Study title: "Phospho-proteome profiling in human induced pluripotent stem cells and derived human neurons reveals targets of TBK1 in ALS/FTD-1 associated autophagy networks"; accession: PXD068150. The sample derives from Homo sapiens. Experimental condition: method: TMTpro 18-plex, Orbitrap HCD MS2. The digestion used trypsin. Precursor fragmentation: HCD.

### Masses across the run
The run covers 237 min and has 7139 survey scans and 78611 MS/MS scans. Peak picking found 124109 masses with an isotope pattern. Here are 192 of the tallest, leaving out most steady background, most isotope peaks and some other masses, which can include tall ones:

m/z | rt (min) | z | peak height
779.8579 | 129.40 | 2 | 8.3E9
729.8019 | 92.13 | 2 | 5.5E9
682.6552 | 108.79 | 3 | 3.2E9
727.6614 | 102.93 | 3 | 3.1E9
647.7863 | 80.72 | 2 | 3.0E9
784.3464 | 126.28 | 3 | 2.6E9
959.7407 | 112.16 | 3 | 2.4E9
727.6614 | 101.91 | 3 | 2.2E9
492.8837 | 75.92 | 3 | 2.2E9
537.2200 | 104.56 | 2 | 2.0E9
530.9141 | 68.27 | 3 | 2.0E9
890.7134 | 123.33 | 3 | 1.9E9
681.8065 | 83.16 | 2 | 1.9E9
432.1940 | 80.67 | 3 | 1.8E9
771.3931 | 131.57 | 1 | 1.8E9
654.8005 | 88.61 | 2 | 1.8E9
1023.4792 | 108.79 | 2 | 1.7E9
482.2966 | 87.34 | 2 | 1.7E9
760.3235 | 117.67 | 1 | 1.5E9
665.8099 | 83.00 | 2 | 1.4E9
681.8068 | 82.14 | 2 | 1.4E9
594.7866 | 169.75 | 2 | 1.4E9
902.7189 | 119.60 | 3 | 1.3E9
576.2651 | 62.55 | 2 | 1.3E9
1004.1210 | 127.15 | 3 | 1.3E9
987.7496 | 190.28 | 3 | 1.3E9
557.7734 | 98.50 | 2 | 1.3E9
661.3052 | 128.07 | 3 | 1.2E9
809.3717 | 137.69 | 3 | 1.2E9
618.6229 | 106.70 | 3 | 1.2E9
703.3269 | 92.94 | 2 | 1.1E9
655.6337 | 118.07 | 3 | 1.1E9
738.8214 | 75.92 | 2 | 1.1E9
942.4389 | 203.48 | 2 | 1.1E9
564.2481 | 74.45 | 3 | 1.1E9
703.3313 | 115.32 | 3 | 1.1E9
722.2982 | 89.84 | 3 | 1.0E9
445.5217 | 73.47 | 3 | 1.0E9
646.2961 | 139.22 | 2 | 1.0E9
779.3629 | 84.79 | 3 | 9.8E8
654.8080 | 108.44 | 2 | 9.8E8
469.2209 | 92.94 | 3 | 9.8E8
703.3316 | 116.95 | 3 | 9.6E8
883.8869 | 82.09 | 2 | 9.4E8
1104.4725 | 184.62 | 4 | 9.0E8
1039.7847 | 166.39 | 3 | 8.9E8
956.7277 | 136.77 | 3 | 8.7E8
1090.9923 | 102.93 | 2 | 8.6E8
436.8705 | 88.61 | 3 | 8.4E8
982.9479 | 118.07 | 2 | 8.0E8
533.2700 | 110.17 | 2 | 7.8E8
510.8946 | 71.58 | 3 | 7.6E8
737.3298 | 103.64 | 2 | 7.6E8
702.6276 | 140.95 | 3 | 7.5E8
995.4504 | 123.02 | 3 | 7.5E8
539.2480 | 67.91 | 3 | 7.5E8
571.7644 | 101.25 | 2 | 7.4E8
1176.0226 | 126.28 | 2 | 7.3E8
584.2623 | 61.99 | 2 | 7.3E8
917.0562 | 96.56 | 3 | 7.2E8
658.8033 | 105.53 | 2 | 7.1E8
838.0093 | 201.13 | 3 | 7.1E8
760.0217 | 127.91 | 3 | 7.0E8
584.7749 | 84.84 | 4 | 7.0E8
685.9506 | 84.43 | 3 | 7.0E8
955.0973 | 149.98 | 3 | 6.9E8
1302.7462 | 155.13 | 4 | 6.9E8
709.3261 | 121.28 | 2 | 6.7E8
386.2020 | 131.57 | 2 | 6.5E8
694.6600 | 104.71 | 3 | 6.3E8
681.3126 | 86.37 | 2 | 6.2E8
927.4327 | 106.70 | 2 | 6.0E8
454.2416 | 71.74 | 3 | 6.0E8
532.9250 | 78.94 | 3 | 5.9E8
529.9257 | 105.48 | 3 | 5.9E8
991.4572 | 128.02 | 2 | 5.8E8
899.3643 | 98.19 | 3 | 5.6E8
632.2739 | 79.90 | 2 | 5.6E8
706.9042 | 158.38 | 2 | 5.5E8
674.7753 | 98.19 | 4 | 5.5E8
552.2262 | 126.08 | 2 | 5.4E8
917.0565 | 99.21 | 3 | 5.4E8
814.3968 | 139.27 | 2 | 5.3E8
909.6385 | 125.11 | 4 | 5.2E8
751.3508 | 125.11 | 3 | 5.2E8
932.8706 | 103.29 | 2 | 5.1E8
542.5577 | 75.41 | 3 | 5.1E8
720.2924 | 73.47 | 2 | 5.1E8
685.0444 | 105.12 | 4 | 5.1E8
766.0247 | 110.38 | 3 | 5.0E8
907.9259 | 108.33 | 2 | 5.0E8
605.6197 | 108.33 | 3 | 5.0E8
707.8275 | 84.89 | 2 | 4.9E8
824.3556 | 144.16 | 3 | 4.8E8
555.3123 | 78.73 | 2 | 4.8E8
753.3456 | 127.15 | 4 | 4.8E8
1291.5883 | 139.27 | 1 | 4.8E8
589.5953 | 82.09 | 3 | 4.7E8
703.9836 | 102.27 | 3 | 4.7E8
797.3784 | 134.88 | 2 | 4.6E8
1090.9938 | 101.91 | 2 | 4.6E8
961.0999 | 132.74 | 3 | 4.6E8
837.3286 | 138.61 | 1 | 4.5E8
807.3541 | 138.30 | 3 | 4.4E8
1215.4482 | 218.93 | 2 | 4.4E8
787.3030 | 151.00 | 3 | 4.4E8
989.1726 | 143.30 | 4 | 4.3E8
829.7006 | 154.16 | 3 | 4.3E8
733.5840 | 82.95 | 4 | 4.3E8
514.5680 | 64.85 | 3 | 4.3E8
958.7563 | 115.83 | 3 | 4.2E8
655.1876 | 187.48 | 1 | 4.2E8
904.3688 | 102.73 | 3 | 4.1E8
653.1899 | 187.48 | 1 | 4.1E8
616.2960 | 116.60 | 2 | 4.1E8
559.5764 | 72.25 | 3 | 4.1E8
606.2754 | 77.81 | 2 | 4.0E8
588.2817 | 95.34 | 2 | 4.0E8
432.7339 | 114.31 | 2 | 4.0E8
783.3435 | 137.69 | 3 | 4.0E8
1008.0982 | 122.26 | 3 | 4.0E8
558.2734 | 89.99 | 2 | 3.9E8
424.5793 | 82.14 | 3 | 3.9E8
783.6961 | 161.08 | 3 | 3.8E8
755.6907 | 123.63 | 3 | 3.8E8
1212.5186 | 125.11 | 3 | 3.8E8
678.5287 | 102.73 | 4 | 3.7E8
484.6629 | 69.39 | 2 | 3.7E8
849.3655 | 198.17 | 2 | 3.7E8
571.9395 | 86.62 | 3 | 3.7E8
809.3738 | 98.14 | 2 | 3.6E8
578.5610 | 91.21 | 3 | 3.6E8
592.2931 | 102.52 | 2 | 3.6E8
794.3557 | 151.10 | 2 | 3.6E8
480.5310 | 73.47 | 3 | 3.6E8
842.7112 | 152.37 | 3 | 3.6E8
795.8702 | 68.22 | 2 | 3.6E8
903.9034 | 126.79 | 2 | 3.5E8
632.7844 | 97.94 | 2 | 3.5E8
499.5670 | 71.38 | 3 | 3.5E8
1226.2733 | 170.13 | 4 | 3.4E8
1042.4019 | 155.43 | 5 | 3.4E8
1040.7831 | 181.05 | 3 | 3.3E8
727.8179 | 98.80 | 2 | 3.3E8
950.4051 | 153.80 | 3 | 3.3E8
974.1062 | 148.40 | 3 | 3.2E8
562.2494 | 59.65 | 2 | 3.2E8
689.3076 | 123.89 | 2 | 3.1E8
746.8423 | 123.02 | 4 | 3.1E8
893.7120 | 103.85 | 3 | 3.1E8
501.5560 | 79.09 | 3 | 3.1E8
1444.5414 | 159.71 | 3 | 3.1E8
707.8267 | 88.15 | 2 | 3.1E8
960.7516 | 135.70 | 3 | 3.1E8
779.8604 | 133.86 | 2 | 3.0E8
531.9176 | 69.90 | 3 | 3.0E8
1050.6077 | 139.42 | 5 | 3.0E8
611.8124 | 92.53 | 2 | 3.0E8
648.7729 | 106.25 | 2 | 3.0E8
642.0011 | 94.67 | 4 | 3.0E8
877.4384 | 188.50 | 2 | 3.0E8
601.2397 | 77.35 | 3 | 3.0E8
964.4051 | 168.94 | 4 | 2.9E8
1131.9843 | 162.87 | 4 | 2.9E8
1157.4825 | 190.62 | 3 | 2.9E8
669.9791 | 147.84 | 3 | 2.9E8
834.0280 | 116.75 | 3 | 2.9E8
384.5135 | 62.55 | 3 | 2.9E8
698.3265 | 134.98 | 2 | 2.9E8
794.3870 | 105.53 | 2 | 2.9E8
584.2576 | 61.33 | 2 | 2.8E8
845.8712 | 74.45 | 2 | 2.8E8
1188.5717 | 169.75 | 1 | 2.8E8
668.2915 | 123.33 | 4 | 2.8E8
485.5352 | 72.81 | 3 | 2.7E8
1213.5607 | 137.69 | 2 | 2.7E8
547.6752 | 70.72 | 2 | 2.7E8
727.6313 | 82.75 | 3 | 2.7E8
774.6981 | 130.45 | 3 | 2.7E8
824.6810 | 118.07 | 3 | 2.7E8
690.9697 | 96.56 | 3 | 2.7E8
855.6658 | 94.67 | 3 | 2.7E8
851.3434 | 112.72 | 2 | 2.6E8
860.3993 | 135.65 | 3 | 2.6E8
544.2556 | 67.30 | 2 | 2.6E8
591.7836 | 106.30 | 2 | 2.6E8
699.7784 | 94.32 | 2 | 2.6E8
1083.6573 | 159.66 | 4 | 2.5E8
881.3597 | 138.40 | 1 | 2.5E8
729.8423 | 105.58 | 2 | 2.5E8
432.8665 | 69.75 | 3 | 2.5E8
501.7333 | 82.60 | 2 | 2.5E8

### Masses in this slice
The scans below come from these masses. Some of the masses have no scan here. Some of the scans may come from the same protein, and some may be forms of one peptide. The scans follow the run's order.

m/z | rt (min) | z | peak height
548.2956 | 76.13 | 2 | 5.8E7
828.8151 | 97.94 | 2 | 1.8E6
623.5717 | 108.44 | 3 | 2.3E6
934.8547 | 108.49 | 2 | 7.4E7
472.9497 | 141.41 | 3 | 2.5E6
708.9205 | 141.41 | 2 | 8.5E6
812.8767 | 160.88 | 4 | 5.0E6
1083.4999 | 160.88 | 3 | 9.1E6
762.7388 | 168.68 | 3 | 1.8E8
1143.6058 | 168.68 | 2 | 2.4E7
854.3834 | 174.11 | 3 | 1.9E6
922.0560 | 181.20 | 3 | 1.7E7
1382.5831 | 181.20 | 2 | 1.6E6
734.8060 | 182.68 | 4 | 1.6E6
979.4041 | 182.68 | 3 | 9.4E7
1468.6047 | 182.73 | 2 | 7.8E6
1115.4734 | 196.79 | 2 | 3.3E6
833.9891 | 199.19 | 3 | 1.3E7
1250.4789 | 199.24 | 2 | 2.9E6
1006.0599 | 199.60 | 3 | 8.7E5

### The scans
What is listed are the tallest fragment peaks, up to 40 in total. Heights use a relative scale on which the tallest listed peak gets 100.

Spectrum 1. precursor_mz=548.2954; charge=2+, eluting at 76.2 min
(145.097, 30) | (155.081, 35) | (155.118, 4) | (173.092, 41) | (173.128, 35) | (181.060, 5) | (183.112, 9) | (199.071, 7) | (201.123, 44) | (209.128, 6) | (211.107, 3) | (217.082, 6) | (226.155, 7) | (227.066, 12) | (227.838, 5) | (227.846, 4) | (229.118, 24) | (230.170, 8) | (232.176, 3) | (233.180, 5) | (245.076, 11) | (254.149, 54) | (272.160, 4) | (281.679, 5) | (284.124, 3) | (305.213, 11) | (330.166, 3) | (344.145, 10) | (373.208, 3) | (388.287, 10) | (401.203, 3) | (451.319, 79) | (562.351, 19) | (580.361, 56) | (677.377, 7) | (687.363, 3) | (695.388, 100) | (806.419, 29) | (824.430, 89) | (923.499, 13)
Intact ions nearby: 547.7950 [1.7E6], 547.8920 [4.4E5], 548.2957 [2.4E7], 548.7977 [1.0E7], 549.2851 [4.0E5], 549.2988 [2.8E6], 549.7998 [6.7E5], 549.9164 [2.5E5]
Rank 1: ATVEDEK(tmtpro) (near certain)
Source protein: Heat shock cognate 71 kDa protein (HSPA8, P11142)
Peak annotations: {"145.097": "a2", "155.081": "b2-H2O", "173.092": "b2", "173.128": "internal TV-CO", "183.112": "internal TV-H2O", "201.123": "internal TV", "211.107": "internal VE-H2O", "217.082": "internal ED-CO", "227.066": "internal ED-H2O", "229.118": "internal VE", "245.076": "internal ED", "254.149": "b3-H2O", "272.160": "b3", "305.213": "whole tag", "330.166": "internal TVE", "344.145": "internal VED", "373.208": "a4", "401.203": "b4", "451.319": "y1", "562.351": "y2-H2O", "580.361": "y2", "677.377": "y3-H2O", "695.388": "y3", "806.419": "y4-H2O", "824.430": "y4", "923.499": "y5"}

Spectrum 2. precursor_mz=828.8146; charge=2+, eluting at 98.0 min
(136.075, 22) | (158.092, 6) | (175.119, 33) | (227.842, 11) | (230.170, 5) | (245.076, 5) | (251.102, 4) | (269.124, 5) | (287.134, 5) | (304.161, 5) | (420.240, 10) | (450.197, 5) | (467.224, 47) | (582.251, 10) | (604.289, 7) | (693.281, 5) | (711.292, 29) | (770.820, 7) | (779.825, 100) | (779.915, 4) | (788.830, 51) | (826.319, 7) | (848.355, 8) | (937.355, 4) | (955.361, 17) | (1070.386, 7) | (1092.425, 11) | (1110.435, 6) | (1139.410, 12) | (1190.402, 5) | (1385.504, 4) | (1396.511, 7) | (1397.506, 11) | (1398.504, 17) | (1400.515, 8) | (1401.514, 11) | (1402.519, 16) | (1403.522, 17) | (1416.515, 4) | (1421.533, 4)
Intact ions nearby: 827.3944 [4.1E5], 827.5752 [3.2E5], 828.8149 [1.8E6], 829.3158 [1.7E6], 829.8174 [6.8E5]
Rank 1: (tmtpro)-DS(ph)DEDEDYER (near certain)
Source protein: Splicing factor 45 (RBM17, Q96I25)
Peak annotations: {"136.075": "imm(Y)", "158.092": "y1-NH3", "175.119": "y1", "245.076": "internal DE", "287.134": "y2-NH3", "304.161": "y2", "420.240": "b1", "450.197": "y3-NH3", "467.224": "y3", "582.251": "y4", "604.289": "b3-H3PO4", "693.281": "y5-H2O", "711.292": "y5", "779.825": "prec-H3PO4^2", "826.319": "y6", "848.355": "b5-H3PO4", "937.355": "y7-H2O", "955.361": "y7", "1070.386": "y8", "1092.425": "b7-H3PO4", "1139.410": "y9-H3PO4", "1190.402": "b7"}

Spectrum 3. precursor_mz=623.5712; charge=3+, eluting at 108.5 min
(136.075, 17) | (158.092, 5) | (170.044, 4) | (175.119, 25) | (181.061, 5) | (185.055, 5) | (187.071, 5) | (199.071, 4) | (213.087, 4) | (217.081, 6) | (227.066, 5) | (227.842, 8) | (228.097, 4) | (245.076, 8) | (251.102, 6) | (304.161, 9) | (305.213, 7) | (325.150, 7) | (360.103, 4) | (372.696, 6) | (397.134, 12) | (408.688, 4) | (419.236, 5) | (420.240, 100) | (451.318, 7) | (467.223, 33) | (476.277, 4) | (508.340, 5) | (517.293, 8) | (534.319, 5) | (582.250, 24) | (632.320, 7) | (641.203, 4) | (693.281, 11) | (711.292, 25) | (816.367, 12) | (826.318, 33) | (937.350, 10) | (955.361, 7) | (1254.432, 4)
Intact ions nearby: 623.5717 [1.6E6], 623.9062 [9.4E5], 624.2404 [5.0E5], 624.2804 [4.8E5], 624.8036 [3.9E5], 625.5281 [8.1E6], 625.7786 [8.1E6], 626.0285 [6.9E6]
Relative to scan 2, the neutral mass is about 212.08 Da heavier. Shared peaks include scan 2's b1, y1, y2, y3, y4, y5, y6 and y7.
Rank 1: (tmtpro)-DPDS(ph)DEDEDYER (near certain)
Source protein: Splicing factor 45 (RBM17, Q96I25)
Peak annotations: {"136.075": "imm(Y)", "158.092": "y1-NH3", "175.119": "y1", "213.087": "internal PD", "217.081": "internal DE-CO", "227.066": "internal DE-H2O", "245.076": "internal DE", "304.161": "y2", "305.213": "whole tag", "360.103": "internal DED", "420.240": "b1", "467.223": "y3", "517.293": "b2", "582.250": "y4", "632.320": "b3", "693.281": "y5-H2O", "711.292": "y5", "816.367": "b5-H3PO4", "826.318": "y6", "937.350": "y7-H2O", "955.361": "y7", "1254.432": "y10-H3PO4"}

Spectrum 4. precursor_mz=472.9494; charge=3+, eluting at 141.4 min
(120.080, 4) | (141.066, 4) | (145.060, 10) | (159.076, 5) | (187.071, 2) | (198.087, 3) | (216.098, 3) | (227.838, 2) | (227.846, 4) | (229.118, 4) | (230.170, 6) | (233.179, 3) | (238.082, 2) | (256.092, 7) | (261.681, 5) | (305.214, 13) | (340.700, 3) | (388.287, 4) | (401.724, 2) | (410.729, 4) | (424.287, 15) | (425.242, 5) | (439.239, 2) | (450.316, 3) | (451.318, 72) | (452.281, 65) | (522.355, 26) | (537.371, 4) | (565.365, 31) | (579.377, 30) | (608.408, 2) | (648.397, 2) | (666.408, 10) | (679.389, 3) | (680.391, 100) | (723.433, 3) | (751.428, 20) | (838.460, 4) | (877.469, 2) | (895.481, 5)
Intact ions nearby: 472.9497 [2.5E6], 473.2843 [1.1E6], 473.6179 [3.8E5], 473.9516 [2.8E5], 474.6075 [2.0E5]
Rank 1: (tmtpro)-FLDASGAK(tmtpro) (near certain)
Source protein: eIF5-mimic protein 2 (BZW1, Q7L1Q6)
Peak annotations: {"120.080": "imm(F)", "141.066": "internal AS-H2O", "145.060": "internal SG", "159.076": "internal AS", "187.071": "internal DA", "198.087": "internal ASG-H2O", "216.098": "internal ASG", "229.118": "internal LD", "261.681": "y2^2", "305.214": "whole tag", "424.287": "a1", "451.318": "y1", "452.281": "b1", "522.355": "y2", "537.371": "a2", "565.365": "b2", "579.377": "y3", "648.397": "y4-H2O", "666.408": "y4", "680.391": "b3", "723.433": "a4", "751.428": "b4", "838.460": "b5", "877.469": "b6-H2O", "895.481": "b6"}

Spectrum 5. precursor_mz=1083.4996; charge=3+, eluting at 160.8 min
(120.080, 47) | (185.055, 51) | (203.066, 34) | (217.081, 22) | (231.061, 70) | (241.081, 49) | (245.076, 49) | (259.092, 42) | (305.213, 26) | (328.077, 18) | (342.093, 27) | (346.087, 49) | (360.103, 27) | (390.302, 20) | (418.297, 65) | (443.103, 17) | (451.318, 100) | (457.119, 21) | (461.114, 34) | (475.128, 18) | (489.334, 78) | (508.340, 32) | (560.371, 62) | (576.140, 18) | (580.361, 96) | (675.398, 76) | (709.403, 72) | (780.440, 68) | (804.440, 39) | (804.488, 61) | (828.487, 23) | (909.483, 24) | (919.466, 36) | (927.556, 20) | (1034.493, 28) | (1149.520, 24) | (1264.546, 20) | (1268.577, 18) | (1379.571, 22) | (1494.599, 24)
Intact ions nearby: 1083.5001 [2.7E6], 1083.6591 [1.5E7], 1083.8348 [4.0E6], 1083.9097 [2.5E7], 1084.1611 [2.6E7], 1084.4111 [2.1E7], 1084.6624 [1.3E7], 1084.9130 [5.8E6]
Rank 1: (tmtpro)-ALS(ph)QAAVEEEEEEEEEEEPAQGK(tmtpro) (very likely)
Source protein: RRP12-like protein (RRP12, Q5JTH9)
Peak annotations: {"305.213": "whole tag", "451.318": "y1", "489.334": "b2", "508.340": "y2", "804.488": "y5", "828.487": "b6-H3PO4", "927.556": "b7-H3PO4"}

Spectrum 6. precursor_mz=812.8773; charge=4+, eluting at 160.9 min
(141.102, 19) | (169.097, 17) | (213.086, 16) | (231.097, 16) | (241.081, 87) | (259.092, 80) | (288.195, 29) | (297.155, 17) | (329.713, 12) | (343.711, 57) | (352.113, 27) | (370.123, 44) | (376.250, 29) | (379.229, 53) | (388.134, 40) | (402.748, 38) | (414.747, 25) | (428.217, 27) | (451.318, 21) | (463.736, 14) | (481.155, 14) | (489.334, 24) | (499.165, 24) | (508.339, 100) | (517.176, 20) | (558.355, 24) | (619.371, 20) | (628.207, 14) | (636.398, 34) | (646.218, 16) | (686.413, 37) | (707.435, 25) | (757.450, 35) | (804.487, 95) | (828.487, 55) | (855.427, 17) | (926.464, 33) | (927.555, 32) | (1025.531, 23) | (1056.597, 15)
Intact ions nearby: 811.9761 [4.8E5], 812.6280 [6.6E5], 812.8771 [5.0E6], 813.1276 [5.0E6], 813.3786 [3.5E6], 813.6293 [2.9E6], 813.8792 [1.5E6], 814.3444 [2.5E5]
The same neutral mass as scan 5, at another charge and at about the same time. The peaks in common include that scan's b2, y1, y2 and y5.
Rank 1: (tmtpro)-ALS(ph)QAAVEEEEEEEEEEEPAQGK(tmtpro) (near certain)
Source protein: RRP12-like protein (RRP12, Q5JTH9)
Peak annotations: {"141.102": "internal PA-CO", "169.097": "internal PA", "231.097": "internal EE-CO", "241.081": "internal EE-H2O", "259.092": "internal EE", "297.155": "internal PAQ", "370.123": "internal EEE-H2O", "376.250": "b1", "388.134": "internal EEE", "402.748": "y5^2", "451.318": "y1", "489.334": "b2", "508.339": "y2", "517.176": "internal EEEE", "558.355": "b3-H3PO4", "619.371": "y3-NH3", "636.398": "y3", "686.413": "b4-H3PO4", "707.435": "y4", "757.450": "b5-H3PO4", "804.487": "y5", "828.487": "b6-H3PO4", "855.427": "b5", "926.464": "b6", "927.555": "b7-H3PO4", "1025.531": "b7", "1056.597": "b8-H3PO4"}

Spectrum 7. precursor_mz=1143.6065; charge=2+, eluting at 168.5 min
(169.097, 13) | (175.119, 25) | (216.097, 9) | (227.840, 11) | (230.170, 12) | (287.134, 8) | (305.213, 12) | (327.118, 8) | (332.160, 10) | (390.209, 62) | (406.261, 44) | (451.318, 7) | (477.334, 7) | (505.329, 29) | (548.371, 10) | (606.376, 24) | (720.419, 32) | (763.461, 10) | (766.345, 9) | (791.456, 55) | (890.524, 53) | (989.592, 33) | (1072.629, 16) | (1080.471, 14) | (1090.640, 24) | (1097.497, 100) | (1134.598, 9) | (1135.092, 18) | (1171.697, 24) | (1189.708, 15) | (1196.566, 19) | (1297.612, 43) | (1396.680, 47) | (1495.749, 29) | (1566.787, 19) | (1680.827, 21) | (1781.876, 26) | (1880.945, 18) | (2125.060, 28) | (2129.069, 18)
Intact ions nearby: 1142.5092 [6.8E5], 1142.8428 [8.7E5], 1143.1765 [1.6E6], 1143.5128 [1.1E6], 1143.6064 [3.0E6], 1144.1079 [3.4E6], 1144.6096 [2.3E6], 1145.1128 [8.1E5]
Rank 1: (tmtpro)-TVTNAVVTVPAYFNDSQR (near certain)
Source protein: Heat shock cognate 71 kDa protein (HSPA8, P11142)
Peak annotations: {"169.097": "internal PA", "175.119": "y1", "216.097": "internal TN", "287.134": "internal TNA", "305.213": "whole tag", "332.160": "internal PAY", "390.209": "y3", "406.261": "b1", "477.334": "a2", "505.329": "b2", "606.376": "b3", "720.419": "b4", "763.461": "a5", "766.345": "y6", "791.456": "b5", "890.524": "b6", "989.592": "b7", "1072.629": "b8-H2O", "1080.471": "y9-NH3", "1090.640": "b8", "1097.497": "y9", "1134.598": "prec-H2O^2", "1135.092": "prec-NH3^2", "1171.697": "b9-H2O", "1189.708": "b9", "1196.566": "y10", "1297.612": "y11", "1396.680": "y12", "1495.749": "y13", "1566.787": "y14", "1680.827": "y15", "1781.876": "y16", "1880.945": "y17"}

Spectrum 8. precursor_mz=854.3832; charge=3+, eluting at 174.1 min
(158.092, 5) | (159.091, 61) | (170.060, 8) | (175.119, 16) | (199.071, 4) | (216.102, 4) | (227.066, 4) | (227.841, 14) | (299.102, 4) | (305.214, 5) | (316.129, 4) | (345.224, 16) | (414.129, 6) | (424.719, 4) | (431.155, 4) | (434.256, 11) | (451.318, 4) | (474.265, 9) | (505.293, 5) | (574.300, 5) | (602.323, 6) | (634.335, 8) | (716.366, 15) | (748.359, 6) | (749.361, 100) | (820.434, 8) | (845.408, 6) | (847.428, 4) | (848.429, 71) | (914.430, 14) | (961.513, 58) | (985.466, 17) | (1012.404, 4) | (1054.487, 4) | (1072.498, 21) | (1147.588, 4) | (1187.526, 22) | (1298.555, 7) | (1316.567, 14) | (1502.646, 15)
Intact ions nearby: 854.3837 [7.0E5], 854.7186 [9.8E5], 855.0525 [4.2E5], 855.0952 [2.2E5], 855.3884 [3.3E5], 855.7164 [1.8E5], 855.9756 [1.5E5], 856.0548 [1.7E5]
Rank 1: (tmtpro)-EAEDVIWEDSAS(ph)ENQEGLR (near certain)
Source protein: Ribonuclease H2 subunit A (RNASEH2A, O75792)
Peak annotations: {"158.092": "y1-NH3", "159.091": "imm(W)", "175.119": "y1", "305.214": "whole tag", "316.129": "internal WE", "345.224": "y3", "431.155": "internal WED", "434.256": "b1", "474.265": "y4", "505.293": "b2", "602.323": "y5", "634.335": "b3", "716.366": "y6", "749.361": "b4", "820.434": "a5", "845.408": "y7", "848.429": "b5", "914.430": "y8-H3PO4", "961.513": "b6", "985.466": "y9-H3PO4", "1012.404": "y8", "1072.498": "y10-H3PO4", "1147.588": "b7", "1187.526": "y11-H3PO4", "1316.567": "y12-H3PO4", "1502.646": "y13-H3PO4"}

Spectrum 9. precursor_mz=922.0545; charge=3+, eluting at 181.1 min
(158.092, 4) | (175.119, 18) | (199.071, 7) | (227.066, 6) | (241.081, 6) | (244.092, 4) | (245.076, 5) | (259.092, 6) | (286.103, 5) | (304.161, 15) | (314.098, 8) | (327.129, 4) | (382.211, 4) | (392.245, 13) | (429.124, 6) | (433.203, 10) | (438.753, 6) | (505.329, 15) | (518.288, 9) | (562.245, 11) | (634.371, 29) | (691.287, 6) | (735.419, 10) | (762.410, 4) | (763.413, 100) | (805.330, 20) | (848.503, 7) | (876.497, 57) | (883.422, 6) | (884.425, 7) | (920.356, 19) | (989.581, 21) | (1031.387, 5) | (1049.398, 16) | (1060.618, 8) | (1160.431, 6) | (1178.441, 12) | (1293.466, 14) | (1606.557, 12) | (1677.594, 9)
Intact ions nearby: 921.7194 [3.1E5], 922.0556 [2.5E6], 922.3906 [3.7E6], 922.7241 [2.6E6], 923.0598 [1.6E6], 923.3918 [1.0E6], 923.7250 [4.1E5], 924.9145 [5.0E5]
Rank 1: (tmtpro)-SIEEILADS(ph)EDEEDNEEEER (near certain)
Source protein: RRP12-like protein (RRP12, Q5JTH9)
Peak annotations: {"158.092": "y1-NH3", "175.119": "y1", "227.066": "internal ED-H2O", "241.081": "internal EE-H2O", "244.092": "internal NE", "245.076": "internal ED", "259.092": "internal EE", "304.161": "y2", "392.245": "b1", "433.203": "y3", "505.329": "b2", "562.245": "y4", "634.371": "b3", "691.287": "y5", "735.419": "a4", "763.413": "b4", "805.330": "y6", "848.503": "a5", "876.497": "b5", "920.356": "y7", "989.581": "b6", "1031.387": "y8-H2O", "1049.398": "y8", "1060.618": "b7", "1160.431": "y9-H2O", "1178.441": "y9", "1293.466": "y10", "1606.557": "y13-H3PO4", "1677.594": "y14-H3PO4"}

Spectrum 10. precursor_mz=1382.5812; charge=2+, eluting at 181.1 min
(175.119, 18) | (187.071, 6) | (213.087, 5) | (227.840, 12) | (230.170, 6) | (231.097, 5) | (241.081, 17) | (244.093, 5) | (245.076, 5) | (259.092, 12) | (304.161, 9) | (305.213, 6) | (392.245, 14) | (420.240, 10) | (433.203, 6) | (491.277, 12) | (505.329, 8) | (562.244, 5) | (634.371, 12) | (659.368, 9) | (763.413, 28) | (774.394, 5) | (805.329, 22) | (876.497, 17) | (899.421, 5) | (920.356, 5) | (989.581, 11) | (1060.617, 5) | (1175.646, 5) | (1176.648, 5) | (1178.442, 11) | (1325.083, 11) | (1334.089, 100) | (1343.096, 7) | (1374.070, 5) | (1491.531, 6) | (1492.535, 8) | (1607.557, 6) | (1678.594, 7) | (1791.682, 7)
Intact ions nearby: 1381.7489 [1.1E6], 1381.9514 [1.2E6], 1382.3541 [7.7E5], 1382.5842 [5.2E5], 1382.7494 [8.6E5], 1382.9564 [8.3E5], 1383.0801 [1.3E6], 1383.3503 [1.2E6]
The same neutral mass as scan 9, in a different charge state and at about the same time. The peaks in common include that scan's b7, y1, y2, y3, y4, y6, y7 and y9.
Rank 1: (tmtpro)-SIEEILADS(ph)EDEEDNEEEER (near certain)
Source protein: RRP12-like protein (RRP12, Q5JTH9)
Peak annotations: {"175.119": "y1", "187.071": "internal AD", "231.097": "internal EE-CO", "241.081": "internal EE-H2O", "244.093": "internal NE", "245.076": "internal ED", "259.092": "internal EE", "304.161": "y2", "305.213": "whole tag", "392.245": "b1", "433.203": "y3", "505.329": "b2", "562.244": "y4", "634.371": "b3", "763.413": "b4", "805.329": "y6", "876.497": "b5", "920.356": "y7", "989.581": "b6", "1060.617": "b7", "1175.646": "b8", "1176.648": "b8 iso1", "1178.442": "y9", "1374.070": "prec-NH3^2", "1491.531": "y12-H3PO4", "1492.535": "y12-H3PO4 iso1"}

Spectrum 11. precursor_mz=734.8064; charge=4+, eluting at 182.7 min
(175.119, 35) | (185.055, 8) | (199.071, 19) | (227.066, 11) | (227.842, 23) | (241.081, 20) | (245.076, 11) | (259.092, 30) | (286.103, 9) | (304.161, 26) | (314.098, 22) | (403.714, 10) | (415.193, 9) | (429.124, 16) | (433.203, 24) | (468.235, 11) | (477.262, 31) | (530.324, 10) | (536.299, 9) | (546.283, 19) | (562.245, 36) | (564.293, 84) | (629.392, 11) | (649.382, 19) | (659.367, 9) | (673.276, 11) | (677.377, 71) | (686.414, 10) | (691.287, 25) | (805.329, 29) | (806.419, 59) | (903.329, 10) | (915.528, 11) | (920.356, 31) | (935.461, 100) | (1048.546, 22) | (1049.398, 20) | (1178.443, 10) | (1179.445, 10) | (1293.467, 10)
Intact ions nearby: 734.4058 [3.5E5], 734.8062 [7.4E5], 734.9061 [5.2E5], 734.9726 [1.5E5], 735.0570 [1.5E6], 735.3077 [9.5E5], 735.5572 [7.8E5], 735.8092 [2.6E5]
Relative to scan 10, the neutral mass is about 172.05 Da heavier. Recurring here: that scan's y1, y2, y3, y4, y6, y7 and y9. Moved by the same mass: scan 10's b1 to 564.293 (b3 here), b2 to 677.377 (b4 here), b3 to 806.419 (b5 here), b4 to 935.461 (b6 here), b5 to 1048.546 (b7 here).
Rank 1: (tmtpro)-GDSIEEILADS(ph)EDEEDNEEEER (near certain)
Source protein: RRP12-like protein (RRP12, Q5JTH9)
Peak annotations: {"175.119": "y1", "227.066": "internal ED-H2O", "241.081": "internal EE-H2O", "245.076": "internal ED", "259.092": "internal EE", "304.161": "y2", "415.193": "y3-H2O", "433.203": "y3", "477.262": "b2", "536.299": "a3", "546.283": "b3-H2O", "562.245": "y4", "564.293": "b3", "649.382": "a4", "659.367": "b4-H2O", "673.276": "y5-H2O", "677.377": "b4", "691.287": "y5", "805.329": "y6", "806.419": "b5", "903.329": "y7-NH3", "920.356": "y7", "935.461": "b6", "1048.546": "b7", "1049.398": "y8", "1178.443": "y9", "1179.445": "y9 iso1", "1293.467": "y10"}

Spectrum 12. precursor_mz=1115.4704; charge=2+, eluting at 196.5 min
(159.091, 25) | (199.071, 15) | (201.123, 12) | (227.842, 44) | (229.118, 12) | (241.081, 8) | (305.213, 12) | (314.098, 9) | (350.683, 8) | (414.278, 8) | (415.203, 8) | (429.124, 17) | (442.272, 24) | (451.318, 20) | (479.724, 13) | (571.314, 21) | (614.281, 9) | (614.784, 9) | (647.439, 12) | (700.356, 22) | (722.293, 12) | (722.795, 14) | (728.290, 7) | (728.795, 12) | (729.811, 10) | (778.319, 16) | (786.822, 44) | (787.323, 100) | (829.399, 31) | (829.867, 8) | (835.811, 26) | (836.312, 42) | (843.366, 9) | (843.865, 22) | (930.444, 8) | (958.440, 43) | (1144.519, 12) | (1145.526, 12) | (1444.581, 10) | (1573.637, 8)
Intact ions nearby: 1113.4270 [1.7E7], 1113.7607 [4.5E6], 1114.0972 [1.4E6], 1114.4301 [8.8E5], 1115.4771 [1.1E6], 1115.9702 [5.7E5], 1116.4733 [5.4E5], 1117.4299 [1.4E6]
Rank 1: (tmtpro)-HEEEEWT(ph)DDDLVESL (very likely)
Source protein: Cyclin-H (CCNH, P51946)
Peak annotations: {"159.091": "imm(W)", "201.123": "y2-H2O", "305.213": "whole tag", "414.278": "a1", "442.272": "b1", "571.314": "b2", "614.281": "b7-H3PO4^2", "614.784": "b7-H3PO4^2 iso1", "700.356": "b3", "786.822": "b10-H3PO4^2", "829.399": "b4", "835.811": "b10^2", "836.312": "b10^2 iso1", "843.366": "b11-H3PO4^2", "930.444": "a5", "958.440": "b5", "1144.519": "b6", "1145.526": "b6 iso1"}

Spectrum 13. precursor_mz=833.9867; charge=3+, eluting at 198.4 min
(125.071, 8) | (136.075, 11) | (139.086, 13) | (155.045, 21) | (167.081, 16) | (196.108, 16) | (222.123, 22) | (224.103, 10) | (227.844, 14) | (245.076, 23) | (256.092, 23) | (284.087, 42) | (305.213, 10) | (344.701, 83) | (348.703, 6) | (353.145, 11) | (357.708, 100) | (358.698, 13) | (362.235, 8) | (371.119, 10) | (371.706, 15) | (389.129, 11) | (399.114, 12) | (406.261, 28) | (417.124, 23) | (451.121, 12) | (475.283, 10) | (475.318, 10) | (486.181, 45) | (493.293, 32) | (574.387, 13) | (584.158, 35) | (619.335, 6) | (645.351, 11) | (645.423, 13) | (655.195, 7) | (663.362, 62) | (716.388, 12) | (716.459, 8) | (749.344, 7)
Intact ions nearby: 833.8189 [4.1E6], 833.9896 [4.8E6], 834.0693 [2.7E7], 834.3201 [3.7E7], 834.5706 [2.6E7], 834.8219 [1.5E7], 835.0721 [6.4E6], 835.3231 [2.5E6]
Rank 1: (tmtpro)-GLVAAY(ph)SGES(ph)DS(ph)EEEQER (long shot) or (tmtpro)-GLVAAYS(ph)GES(ph)DS(ph)EEEQER (long shot) or (tmtpro)-GLVAAY(ph)S(ph)GESDS(ph)EEEQER (long shot)
The doubt is over which residue is modified.
Source protein: RNA-binding protein 10 (RBM10, P98175), if the peptide is right
Peak annotations, assuming the first: {"136.075": "imm(Y)", "305.213": "whole tag", "362.235": "b1", "475.318": "b2", "574.387": "b3", "645.423": "b4", "716.459": "b5"}

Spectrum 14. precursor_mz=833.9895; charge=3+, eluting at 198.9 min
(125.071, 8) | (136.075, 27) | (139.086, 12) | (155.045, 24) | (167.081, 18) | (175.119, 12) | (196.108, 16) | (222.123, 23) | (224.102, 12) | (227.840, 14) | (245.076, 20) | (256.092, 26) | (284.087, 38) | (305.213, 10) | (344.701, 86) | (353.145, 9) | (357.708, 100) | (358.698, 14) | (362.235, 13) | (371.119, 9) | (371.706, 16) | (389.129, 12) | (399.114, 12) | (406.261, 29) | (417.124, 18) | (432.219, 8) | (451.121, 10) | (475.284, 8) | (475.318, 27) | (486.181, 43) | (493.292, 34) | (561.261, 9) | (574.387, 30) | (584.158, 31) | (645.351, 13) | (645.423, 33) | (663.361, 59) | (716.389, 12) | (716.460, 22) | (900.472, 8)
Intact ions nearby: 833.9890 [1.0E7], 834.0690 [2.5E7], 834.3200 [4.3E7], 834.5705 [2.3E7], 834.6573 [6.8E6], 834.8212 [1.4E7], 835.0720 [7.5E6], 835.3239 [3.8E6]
Rank 1: (tmtpro)-GLVAAYS(ph)GES(ph)DS(ph)EEEQER (long shot) or (tmtpro)-GLVAAY(ph)SGES(ph)DS(ph)EEEQER (long shot) or (tmtpro)-GLVAAY(ph)S(ph)GESDS(ph)EEEQER (long shot) or (tmtpro)-GLVAAY(ph)S(ph)GES(ph)DSEEEQER (long shot)
The doubt is over which residue is modified.
Source protein: RNA-binding protein 10 (RBM10, P98175)
Peak annotations, assuming the first: {"136.075": "imm(Y)", "175.119": "y1", "305.213": "whole tag", "362.235": "b1", "432.219": "y3", "475.318": "b2", "561.261": "y4", "574.387": "b3", "645.423": "b4", "716.460": "b5"}

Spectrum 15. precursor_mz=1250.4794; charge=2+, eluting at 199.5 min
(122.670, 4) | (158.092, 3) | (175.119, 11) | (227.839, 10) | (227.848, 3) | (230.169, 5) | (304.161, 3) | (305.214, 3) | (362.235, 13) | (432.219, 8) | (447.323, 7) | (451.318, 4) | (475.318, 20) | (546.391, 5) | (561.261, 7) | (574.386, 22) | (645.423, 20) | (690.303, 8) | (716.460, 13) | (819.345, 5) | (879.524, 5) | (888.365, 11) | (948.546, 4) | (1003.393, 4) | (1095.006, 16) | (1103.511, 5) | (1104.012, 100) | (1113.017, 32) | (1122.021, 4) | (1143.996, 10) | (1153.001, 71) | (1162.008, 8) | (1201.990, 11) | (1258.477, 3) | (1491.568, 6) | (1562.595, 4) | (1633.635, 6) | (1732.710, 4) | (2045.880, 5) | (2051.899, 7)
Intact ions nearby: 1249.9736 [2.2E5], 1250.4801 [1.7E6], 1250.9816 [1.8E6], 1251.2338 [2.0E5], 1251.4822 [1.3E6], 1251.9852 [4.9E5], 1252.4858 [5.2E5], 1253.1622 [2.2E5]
Rank 1: (tmtpro)-GLVAAYS(ph)GES(ph)DS(ph)EEEQER (very likely)
Source protein: RNA-binding protein 10 (RBM10, P98175)
Peak annotations: {"158.092": "y1-NH3", "175.119": "y1", "304.161": "y2", "305.214": "whole tag", "362.235": "b1", "432.219": "y3", "447.323": "a2", "475.318": "b2", "546.391": "a3", "561.261": "y4", "574.386": "b3", "645.423": "b4", "690.303": "y5", "716.460": "b5", "819.345": "y6", "879.524": "b6", "888.365": "y7-H3PO4", "948.546": "b7-H3PO4", "1003.393": "y8-H3PO4"}

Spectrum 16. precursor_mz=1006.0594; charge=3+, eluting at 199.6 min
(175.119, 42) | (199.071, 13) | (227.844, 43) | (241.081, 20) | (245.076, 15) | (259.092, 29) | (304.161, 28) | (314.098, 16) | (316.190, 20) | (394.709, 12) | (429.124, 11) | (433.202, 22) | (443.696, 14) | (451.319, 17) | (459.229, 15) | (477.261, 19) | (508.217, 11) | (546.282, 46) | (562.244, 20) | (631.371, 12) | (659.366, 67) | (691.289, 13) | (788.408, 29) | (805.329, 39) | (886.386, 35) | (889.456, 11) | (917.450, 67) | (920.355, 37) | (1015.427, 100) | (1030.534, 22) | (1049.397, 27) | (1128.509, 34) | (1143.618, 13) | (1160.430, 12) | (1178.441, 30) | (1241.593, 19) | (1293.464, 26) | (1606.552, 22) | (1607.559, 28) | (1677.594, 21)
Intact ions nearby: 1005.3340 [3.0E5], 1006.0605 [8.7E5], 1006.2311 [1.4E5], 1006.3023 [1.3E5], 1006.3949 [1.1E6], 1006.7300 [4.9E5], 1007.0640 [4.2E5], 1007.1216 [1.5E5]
Against scan 11, the neutral mass is about 79.96 Da heavier. Shared peaks include scan 11's y3, y4, y5, y6, y7, y8, y9 and y10. Shifted by that mass: scan 11's b5 to 886.386, b6 to 1015.427, b7 to 1128.509.
Rank 1: (tmtpro)-GDS(ph)IEEILADS(ph)EDEEDNEEEER (near certain)
Source protein: RRP12-like protein (RRP12, Q5JTH9)
Peak annotations: {"175.119": "y1", "241.081": "internal EE-H2O", "245.076": "internal ED", "259.092": "internal EE", "304.161": "y2", "433.202": "y3", "477.261": "b2", "546.282": "b3-H3PO4", "562.244": "y4", "659.366": "b4-H3PO4", "691.289": "y5", "788.408": "b5-H3PO4", "805.329": "y6", "886.386": "b5", "917.450": "b6-H3PO4", "920.355": "y7", "1015.427": "b6", "1030.534": "b7-H3PO4", "1049.397": "y8", "1128.509": "b7", "1143.618": "b8-H3PO4", "1160.430": "y9-H2O", "1178.441": "y9", "1241.593": "b8", "1293.464": "y10", "1606.552": "y13-H3PO4", "1607.559": "y13-H3PO4 iso1", "1677.594": "y14-H3PO4"}

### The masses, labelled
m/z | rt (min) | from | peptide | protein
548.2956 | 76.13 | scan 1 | ATVEDEK(tmtpro) | HSPA8
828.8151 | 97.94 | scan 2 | (tmtpro)-DS(ph)DEDEDYER | RBM17
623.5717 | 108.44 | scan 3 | (tmtpro)-DPDS(ph)DEDEDYER | RBM17
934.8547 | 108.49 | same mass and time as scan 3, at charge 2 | (tmtpro)-DPDS(ph)DEDEDYER | RBM17
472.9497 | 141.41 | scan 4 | (tmtpro)-FLDASGAK(tmtpro) | BZW1
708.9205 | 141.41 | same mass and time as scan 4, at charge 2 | (tmtpro)-FLDASGAK(tmtpro) | BZW1
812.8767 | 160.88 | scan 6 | (tmtpro)-ALS(ph)QAAVEEEEEEEEEEEPAQGK(tmtpro) | RRP12
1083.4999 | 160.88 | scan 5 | (tmtpro)-ALS(ph)QAAVEEEEEEEEEEEPAQGK(tmtpro) | RRP12
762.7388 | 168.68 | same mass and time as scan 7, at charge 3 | (tmtpro)-TVTNAVVTVPAYFNDSQR | HSPA8
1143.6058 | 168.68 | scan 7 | (tmtpro)-TVTNAVVTVPAYFNDSQR | HSPA8
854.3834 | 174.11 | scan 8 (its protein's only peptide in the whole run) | (tmtpro)-EAEDVIWEDSAS(ph)ENQEGLR | RNASEH2A (rests on one peptide)
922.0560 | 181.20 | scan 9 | (tmtpro)-SIEEILADS(ph)EDEEDNEEEER | RRP12
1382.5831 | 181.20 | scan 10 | (tmtpro)-SIEEILADS(ph)EDEEDNEEEER | RRP12
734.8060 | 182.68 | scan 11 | (tmtpro)-GDSIEEILADS(ph)EDEEDNEEEER | RRP12
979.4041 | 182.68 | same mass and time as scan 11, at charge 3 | (tmtpro)-GDSIEEILADS(ph)EDEEDNEEEER | RRP12
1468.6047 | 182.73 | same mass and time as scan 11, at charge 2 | (tmtpro)-GDSIEEILADS(ph)EDEEDNEEEER | RRP12
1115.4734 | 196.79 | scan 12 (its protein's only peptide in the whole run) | (tmtpro)-HEEEEWT(ph)DDDLVESL | CCNH (rests on one peptide)
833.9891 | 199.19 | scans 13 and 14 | (tmtpro)-GLVAAYS(ph)GES(ph)DS(ph)EEEQER (site uncertain) | RBM10
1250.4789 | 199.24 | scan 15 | (tmtpro)-GLVAAYS(ph)GES(ph)DS(ph)EEEQER | RBM10
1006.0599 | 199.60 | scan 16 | (tmtpro)-GDS(ph)IEEILADS(ph)EDEEDNEEEER | RRP12

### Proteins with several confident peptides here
- Scans 1 and 7: 2 peptides of Heat shock cognate 71 kDa protein (HSPA8, P11142). These scans cover residues 138-155 and 551-557 of its 646 residues.
- Scans 2 and 3: 2 peptides of Splicing factor 45 (RBM17, Q96I25). These scans cover residues 152-163 of its 401 residues.
- Scans 5, 6, 9, 10, 11 and 16: 3 peptides of RRP12-like protein (RRP12, Q5JTH9). These scans cover residues 1047-1091 of its 1297 residues.